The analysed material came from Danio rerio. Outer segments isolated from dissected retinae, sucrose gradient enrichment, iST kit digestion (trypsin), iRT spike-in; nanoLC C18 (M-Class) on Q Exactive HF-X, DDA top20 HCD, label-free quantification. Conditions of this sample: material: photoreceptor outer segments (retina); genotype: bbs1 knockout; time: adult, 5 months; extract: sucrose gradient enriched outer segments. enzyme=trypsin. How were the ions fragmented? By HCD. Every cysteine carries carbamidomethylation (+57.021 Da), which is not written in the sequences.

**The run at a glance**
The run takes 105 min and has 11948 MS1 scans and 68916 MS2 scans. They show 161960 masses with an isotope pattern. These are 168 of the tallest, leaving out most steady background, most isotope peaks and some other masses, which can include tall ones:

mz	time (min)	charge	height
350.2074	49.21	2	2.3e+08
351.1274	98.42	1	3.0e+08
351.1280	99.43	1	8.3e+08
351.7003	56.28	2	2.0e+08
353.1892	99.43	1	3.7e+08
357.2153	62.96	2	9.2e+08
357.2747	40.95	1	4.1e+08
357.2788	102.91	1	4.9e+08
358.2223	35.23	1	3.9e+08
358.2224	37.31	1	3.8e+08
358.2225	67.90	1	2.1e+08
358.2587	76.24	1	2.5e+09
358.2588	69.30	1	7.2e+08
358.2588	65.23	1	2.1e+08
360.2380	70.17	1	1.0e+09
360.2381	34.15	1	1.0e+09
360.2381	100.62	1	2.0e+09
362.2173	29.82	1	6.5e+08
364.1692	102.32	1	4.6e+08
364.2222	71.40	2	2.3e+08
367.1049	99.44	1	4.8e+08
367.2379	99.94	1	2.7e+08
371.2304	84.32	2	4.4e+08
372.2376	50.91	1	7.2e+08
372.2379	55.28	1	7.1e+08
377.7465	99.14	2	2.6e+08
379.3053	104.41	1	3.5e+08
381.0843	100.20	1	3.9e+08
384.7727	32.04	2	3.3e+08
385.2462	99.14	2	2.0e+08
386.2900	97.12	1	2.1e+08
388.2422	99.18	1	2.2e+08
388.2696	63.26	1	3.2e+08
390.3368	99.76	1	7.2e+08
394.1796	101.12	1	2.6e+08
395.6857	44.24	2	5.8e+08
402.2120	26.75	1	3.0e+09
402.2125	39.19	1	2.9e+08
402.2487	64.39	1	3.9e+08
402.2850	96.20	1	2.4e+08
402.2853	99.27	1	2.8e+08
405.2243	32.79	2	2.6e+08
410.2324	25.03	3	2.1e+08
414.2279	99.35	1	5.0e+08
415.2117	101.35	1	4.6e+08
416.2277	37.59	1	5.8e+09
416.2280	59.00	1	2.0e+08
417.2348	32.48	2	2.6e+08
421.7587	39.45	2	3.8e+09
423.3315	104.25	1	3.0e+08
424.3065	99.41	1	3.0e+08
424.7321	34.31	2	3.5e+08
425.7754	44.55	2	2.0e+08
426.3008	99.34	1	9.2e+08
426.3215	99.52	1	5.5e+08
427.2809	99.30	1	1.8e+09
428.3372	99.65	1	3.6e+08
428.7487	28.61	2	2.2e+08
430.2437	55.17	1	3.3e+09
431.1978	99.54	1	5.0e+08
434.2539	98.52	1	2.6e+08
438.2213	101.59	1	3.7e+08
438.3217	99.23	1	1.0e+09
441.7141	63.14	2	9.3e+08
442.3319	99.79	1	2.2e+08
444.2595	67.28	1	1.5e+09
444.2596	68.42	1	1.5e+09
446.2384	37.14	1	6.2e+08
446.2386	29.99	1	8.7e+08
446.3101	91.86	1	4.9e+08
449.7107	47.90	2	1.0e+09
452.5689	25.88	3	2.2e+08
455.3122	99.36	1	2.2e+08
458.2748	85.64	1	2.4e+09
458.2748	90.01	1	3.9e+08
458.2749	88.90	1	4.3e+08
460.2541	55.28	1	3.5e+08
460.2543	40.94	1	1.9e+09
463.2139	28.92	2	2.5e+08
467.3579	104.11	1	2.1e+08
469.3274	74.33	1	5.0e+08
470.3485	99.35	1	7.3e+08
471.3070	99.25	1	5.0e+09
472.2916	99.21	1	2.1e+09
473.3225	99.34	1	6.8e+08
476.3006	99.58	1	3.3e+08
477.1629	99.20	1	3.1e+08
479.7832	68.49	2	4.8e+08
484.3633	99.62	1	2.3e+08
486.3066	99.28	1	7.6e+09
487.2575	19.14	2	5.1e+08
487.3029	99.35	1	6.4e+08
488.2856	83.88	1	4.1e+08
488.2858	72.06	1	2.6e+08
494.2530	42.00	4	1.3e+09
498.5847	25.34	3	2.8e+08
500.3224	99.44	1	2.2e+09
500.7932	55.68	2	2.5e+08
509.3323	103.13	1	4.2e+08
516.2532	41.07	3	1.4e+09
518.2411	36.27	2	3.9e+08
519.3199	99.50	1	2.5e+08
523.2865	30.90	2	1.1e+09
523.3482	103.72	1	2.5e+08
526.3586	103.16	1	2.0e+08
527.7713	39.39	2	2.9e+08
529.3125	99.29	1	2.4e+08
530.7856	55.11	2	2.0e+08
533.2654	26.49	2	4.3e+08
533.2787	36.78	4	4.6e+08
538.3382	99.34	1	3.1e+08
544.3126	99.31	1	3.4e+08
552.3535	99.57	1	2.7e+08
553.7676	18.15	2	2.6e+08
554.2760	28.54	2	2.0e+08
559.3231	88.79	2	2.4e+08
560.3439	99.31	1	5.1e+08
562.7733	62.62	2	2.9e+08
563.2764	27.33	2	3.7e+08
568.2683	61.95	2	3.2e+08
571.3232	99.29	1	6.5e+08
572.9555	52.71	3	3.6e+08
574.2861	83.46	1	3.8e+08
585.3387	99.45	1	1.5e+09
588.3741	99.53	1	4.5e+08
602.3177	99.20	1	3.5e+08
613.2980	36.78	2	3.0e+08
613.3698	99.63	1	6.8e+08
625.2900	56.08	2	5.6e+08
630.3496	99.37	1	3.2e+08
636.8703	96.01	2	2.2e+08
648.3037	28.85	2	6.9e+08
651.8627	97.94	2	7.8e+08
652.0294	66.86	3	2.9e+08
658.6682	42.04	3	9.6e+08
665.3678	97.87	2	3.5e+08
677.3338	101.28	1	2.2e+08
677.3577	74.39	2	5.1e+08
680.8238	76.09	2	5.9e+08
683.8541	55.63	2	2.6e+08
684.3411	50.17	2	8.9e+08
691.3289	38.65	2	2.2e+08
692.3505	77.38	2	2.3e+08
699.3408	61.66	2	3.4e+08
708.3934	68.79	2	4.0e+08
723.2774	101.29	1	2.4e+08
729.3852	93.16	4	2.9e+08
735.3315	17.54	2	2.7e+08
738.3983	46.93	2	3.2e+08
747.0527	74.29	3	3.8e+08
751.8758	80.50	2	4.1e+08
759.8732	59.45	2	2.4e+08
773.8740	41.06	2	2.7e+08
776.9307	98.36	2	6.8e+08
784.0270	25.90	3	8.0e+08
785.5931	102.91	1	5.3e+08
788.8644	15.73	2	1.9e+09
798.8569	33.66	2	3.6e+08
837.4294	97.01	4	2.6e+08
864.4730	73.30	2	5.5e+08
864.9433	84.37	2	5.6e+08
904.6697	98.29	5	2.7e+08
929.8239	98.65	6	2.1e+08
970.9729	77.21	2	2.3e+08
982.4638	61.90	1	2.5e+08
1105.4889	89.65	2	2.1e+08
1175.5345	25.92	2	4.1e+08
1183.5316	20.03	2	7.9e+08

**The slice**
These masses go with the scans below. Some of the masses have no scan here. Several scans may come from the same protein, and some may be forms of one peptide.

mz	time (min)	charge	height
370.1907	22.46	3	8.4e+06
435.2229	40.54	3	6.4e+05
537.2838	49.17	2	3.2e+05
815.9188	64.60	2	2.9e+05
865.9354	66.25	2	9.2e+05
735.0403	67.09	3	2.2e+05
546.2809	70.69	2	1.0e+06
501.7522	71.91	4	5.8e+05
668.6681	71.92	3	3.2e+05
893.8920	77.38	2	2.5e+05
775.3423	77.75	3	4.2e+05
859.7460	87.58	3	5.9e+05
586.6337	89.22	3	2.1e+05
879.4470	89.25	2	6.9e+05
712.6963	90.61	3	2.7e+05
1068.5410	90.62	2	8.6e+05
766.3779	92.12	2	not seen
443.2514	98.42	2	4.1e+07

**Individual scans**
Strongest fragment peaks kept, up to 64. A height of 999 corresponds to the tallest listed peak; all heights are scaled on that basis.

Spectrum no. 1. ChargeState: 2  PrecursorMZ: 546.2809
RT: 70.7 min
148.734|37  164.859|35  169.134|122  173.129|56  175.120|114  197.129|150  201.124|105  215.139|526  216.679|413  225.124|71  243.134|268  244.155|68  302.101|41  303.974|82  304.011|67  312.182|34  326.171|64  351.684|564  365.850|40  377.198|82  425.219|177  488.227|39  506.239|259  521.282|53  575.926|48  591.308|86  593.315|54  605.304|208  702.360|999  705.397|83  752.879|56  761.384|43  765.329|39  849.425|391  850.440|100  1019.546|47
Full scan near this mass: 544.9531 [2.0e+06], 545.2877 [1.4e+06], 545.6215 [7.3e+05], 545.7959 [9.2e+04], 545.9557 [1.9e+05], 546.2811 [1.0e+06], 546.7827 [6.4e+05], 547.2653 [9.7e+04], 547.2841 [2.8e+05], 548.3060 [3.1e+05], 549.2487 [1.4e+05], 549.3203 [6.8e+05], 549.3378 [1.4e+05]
Assignment: EIFPVEAMR
Certainty: very high
What each peak is: 169.134 = internal PV-CO, 175.120 = y1+, 197.129 = internal PV, 215.139 = a2+, 225.124 = b2-H2O+, 243.134 = b2+, 326.171 = internal PVE, 351.684 = y6++, 377.198 = y3+, 425.219 = y7++, 488.227 = y4-H2O+, 506.239 = y4+, 605.304 = y5+, 702.360 = y6+, 849.425 = y7+

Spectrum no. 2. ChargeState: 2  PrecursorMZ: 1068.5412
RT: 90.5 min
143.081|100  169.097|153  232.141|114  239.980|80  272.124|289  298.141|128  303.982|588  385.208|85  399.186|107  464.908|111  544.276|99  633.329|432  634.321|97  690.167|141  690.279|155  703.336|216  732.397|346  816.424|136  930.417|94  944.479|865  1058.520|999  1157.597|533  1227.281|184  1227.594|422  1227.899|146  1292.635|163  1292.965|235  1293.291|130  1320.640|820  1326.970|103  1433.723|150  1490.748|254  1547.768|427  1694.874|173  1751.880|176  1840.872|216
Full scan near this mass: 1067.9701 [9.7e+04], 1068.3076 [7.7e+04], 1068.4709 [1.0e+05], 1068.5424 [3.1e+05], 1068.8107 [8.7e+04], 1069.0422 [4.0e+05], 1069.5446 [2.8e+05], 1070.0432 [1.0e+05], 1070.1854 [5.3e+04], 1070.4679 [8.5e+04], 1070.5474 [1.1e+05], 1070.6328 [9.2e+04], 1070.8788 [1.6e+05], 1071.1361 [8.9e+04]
Assignment: AAELGFGGIYVNPDVGGSGLSR
Certainty: very high
What each peak is: 143.081 = b2+, 272.124 = b3+, 385.208 = b4+, 633.329 = y7+, 703.336 = b8+, 732.397 = y8+, 816.424 = b9+, 944.479 = y10+, 1058.520 = y11+, 1157.597 = y12+, 1320.640 = y13+, 1433.723 = y14+, 1490.748 = y15+, 1547.768 = y16+, 1694.874 = y17+, 1751.880 = y18+

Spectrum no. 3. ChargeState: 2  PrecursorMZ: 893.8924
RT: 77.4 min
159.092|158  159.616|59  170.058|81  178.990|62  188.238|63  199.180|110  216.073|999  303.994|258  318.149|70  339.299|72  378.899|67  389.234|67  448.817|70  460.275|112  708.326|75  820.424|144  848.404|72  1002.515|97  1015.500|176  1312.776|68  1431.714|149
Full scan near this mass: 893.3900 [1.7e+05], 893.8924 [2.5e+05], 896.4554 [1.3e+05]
Assignment: WDNDGGSSFSSWALEK picked at isotope +1
Certainty: low
What each peak is: 159.092 = imm. W, 389.234 = y3+, 460.275 = y4+, 820.424 = y7+

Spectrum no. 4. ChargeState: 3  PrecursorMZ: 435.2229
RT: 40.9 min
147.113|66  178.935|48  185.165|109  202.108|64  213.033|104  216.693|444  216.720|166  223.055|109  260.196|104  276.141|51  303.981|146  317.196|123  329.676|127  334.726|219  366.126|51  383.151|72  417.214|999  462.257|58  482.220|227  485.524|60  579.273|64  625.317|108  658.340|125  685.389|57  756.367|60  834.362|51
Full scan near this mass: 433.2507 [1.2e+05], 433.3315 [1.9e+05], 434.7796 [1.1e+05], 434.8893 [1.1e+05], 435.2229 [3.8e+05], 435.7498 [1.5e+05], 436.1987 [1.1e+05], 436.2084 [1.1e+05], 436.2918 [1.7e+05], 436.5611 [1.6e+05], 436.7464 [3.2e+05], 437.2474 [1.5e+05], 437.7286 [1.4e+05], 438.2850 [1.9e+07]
Assignment: MHNVPVYSDIK picked at isotope +1
Certainty: very high
What each peak is: 147.113 = y1+, 260.196 = y2+, 366.126 = b3-NH3+, 383.151 = b3+, 462.257 = y4+, 482.220 = b4+, 579.273 = b5+, 625.317 = y5+

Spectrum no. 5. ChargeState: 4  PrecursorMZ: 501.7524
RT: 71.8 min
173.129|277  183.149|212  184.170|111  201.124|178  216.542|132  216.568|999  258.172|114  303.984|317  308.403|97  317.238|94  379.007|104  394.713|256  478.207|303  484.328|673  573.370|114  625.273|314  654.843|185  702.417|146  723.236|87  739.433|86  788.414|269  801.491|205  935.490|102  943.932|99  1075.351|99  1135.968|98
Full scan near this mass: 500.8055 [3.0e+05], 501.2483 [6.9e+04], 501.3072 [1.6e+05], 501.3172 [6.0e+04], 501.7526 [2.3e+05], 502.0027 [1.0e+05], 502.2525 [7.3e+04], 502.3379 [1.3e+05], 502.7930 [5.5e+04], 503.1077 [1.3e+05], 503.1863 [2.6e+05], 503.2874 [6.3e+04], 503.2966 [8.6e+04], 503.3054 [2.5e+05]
Assignment: DHPQFAPLYFPHELHR
Certainty: high
What each peak is: 394.713 = y6++, 478.207 = b4+, 625.273 = b5+, 654.843 = y10++, 788.414 = y6+, 935.490 = y7+

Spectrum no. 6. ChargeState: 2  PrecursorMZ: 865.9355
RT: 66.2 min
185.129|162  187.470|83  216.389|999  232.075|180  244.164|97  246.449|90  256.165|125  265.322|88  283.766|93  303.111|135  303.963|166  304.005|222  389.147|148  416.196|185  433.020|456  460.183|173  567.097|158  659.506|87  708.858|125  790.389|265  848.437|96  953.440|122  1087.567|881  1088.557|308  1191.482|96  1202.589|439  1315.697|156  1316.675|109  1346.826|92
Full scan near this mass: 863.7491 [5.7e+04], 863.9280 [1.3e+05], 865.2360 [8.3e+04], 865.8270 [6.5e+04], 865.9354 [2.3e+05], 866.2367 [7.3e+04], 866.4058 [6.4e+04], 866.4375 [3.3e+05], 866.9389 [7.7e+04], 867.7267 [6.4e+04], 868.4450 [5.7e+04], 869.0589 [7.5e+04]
Assignment: IAACIDPSIGLTDEQK
Certainty: high
What each peak is: 185.129 = b2+, 256.165 = b3+, 303.111 = internal AAC, 389.147 = internal CID, 416.196 = b4+, 460.183 = internal ACID, 790.389 = y7+, 1087.567 = y10+, 1202.589 = y11+, 1315.697 = y12+

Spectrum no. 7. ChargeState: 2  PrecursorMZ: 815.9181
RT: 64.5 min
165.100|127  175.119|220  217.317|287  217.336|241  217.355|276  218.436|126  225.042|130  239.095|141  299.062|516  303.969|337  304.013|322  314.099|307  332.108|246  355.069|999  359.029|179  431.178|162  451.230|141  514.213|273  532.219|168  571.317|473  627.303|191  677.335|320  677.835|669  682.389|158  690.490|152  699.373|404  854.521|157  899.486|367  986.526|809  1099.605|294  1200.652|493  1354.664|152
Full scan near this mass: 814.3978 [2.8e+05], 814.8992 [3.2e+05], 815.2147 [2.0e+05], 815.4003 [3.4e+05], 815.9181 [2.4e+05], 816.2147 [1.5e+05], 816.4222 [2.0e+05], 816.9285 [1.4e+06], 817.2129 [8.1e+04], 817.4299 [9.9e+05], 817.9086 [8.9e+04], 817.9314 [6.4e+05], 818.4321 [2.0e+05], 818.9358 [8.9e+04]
Assignment: DSEVTISSIQPIGER
Certainty: very high
What each peak is: 175.119 = y1+, 314.099 = b3-H2O+, 332.108 = b3+, 431.178 = b4+, 514.213 = b5-H2O+, 532.219 = b5+, 571.317 = y5+, 627.303 = b6-H2O+, 699.373 = y6+, 899.486 = y8+, 986.526 = y9+, 1099.605 = y10+, 1200.652 = y11+

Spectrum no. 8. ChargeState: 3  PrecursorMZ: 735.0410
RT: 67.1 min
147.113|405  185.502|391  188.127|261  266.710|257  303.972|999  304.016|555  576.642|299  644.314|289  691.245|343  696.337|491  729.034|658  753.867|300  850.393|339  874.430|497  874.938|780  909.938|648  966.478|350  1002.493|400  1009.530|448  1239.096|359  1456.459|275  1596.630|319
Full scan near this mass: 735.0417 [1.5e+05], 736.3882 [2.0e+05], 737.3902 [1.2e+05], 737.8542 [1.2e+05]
Assignment: QAALALQDGRPDAVSLCSMAK picked at isotope +1
Certainty: high
What each peak is: 147.113 = y1+, 696.337 = y13++, 729.034 = precursor-NH3+++, 753.867 = y14++, 874.430 = y16++, 874.938 = b17-H2O++, 909.938 = y17++, 966.478 = y9+

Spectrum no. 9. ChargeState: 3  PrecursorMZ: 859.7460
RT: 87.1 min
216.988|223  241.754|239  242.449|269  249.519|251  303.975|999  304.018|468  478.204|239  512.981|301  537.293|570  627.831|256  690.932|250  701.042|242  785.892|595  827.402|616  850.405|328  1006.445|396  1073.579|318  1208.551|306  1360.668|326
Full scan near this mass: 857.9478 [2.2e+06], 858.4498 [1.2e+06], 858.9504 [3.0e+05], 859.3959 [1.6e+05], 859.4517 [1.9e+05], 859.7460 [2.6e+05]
Assignment: HDGPAPSGWTPPSDTPPSLPYMIR picked at isotope +1
Certainty: low
What each peak is: 478.204 = b5+, 537.293 = y9++, 785.892 = y14++, 1006.445 = b10+, 1073.579 = y9+

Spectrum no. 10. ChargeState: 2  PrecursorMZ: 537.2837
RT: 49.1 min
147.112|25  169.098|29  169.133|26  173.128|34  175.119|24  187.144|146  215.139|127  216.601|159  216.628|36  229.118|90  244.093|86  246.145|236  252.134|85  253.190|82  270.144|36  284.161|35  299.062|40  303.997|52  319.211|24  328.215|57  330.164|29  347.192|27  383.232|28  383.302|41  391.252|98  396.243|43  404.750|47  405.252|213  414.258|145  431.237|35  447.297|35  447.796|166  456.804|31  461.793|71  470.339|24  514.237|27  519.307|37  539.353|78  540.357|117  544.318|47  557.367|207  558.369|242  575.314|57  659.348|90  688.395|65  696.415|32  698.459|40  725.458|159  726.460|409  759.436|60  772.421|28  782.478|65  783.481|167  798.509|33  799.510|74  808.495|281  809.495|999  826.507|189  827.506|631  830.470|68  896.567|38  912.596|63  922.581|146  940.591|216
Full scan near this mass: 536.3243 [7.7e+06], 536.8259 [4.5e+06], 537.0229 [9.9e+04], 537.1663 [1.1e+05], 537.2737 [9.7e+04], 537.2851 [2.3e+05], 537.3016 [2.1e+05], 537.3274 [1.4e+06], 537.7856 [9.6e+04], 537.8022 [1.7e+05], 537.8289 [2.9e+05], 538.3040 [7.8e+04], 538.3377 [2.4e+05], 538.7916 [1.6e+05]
Assignment: DGAAALTGLER
Certainty: high
What each peak is: 175.119 = y1+, 244.093 = b3+, 575.314 = y5+, 688.395 = y6+, 759.436 = y7+, 830.470 = y8+

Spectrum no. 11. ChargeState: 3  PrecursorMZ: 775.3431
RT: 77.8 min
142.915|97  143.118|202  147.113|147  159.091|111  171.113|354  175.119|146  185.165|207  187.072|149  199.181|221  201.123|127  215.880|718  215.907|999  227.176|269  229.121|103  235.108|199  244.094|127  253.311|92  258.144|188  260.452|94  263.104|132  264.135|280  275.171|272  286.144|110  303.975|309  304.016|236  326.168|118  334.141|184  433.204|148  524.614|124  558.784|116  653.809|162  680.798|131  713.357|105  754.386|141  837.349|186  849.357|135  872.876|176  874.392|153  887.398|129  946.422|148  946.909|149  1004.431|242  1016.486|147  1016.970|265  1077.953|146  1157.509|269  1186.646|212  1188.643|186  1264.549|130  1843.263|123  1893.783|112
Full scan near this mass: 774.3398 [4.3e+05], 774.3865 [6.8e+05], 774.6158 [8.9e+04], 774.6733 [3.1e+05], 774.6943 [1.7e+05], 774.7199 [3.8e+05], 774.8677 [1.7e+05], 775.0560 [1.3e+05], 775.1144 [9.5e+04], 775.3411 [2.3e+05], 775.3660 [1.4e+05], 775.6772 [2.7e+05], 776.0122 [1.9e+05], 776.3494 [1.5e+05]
Assignment: VAFDFAANEMAPHM[Oxidation]AEWDQK
Certainty: high
What each peak is: 143.118 = a2+, 147.113 = y1+, 159.091 = imm. W, 171.113 = b2+, 258.144 = y2-NH3+, 275.171 = y2+, 334.141 = internal AFD, 433.204 = b4+, 837.349 = y14++, 872.876 = y15++, 946.422 = y16++, 1157.509 = y9+, 1264.549 = b12+

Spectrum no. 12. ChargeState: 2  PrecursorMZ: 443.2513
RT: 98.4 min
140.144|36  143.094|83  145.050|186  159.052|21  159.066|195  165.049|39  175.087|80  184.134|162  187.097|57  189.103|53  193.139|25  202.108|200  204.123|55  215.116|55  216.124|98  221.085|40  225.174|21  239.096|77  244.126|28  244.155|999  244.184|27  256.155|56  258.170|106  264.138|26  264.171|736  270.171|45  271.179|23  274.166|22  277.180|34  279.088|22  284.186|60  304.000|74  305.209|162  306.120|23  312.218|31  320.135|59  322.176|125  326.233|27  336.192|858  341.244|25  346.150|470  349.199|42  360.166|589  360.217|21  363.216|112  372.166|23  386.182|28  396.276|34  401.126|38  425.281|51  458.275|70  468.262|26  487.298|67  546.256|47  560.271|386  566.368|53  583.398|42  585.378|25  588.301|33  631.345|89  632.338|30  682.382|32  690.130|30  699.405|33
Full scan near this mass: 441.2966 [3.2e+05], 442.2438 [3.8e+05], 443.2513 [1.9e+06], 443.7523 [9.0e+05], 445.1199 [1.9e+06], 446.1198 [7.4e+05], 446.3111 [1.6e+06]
Assignment: not identified

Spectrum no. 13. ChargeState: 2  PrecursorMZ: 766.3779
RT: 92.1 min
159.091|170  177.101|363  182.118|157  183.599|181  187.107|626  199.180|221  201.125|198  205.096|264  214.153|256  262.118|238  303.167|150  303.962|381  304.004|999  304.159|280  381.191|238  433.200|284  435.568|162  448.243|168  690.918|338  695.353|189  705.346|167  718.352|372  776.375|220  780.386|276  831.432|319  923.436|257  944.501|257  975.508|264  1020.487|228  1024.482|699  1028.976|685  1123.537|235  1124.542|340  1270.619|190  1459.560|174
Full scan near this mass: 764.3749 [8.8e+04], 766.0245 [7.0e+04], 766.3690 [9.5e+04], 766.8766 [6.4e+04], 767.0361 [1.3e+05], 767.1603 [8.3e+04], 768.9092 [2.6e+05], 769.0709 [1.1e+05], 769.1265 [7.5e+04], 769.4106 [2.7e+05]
Assignment: GFGFVTFADAASVDK
Certainty: very high
What each peak is: 177.101 = a2+, 205.096 = b2+, 262.118 = b3+, 448.243 = y4+, 705.346 = y7+, 776.375 = y8+, 923.436 = y9+, 1024.482 = y10+, 1270.619 = b13+

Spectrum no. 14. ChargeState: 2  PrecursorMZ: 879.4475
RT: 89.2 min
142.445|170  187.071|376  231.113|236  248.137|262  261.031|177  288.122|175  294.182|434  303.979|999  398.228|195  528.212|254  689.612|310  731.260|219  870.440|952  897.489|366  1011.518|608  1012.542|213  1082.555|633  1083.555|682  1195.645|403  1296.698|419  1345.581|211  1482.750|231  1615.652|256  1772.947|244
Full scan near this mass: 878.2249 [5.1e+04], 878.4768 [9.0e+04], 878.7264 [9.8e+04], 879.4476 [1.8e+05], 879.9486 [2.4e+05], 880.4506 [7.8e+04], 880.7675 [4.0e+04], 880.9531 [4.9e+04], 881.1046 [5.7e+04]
Assignment: QFGETLANSQFLQFK
Certainty: very high
What each peak is: 187.071 = internal GE, 248.137 = a2+, 294.182 = y2+, 870.440 = precursor-H2O++, 897.489 = y7+, 1011.518 = y8+, 1082.555 = y9+, 1083.555 = y9+ M+1, 1195.645 = y10+, 1296.698 = y11+, 1482.750 = y13+

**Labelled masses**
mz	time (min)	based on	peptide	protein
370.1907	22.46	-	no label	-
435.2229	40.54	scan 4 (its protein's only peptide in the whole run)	MHNVPVYSDIK picked at isotope +1	mrpl49 (rests on one peptide)
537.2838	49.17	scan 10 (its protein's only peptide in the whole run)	DGAAALTGLER	xpnpep3 (rests on one peptide)
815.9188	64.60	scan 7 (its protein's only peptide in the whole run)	DSEVTISSIQPIGER	arfgap2 (rests on one peptide)
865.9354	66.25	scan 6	IAACIDPSIGLTDEQK	acad8
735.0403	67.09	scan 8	QAALALQDGRPDAVSLCSMAK picked at isotope +1	acad8
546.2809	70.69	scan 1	EIFPVEAMR	acad8
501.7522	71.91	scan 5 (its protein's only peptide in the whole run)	DHPQFAPLYFPHELHR	hmox2b (rests on one peptide)
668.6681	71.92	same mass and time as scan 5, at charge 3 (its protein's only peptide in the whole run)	DHPQFAPLYFPHELHR	hmox2b (rests on one peptide)
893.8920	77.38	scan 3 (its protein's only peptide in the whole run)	WDNDGGSSFSSWALEK picked at isotope +1 (uncertain)	arfgap2, if the peptide is right (rests on one peptide)
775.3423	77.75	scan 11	VAFDFAANEMAPHM[Oxidation]AEWDQK	acad8
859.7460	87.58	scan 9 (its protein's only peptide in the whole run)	HDGPAPSGWTPPSDTPPSLPYMIR picked at isotope +1 (uncertain)	mrpl49, if the peptide is right (rests on one peptide)
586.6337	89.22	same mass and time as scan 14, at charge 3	QFGETLANSQFLQFK	acad8
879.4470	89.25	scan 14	QFGETLANSQFLQFK	acad8
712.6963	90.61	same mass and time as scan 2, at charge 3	AAELGFGGIYVNPDVGGSGLSR	acad8
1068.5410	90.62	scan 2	AAELGFGGIYVNPDVGGSGLSR	acad8
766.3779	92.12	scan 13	GFGFVTFADAASVDK	msi2b
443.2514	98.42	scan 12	no label	-

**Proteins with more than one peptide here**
- Scans 1, 2, 6, 8, 11 and 14: 6 peptides of Isobutyryl-CoA dehydrogenase, mitochondrial (acad8, Q7ZYY0). These scans cover residues 33-48, 53-81, 83-104, 306-320 and 337-357 of its 418 residues.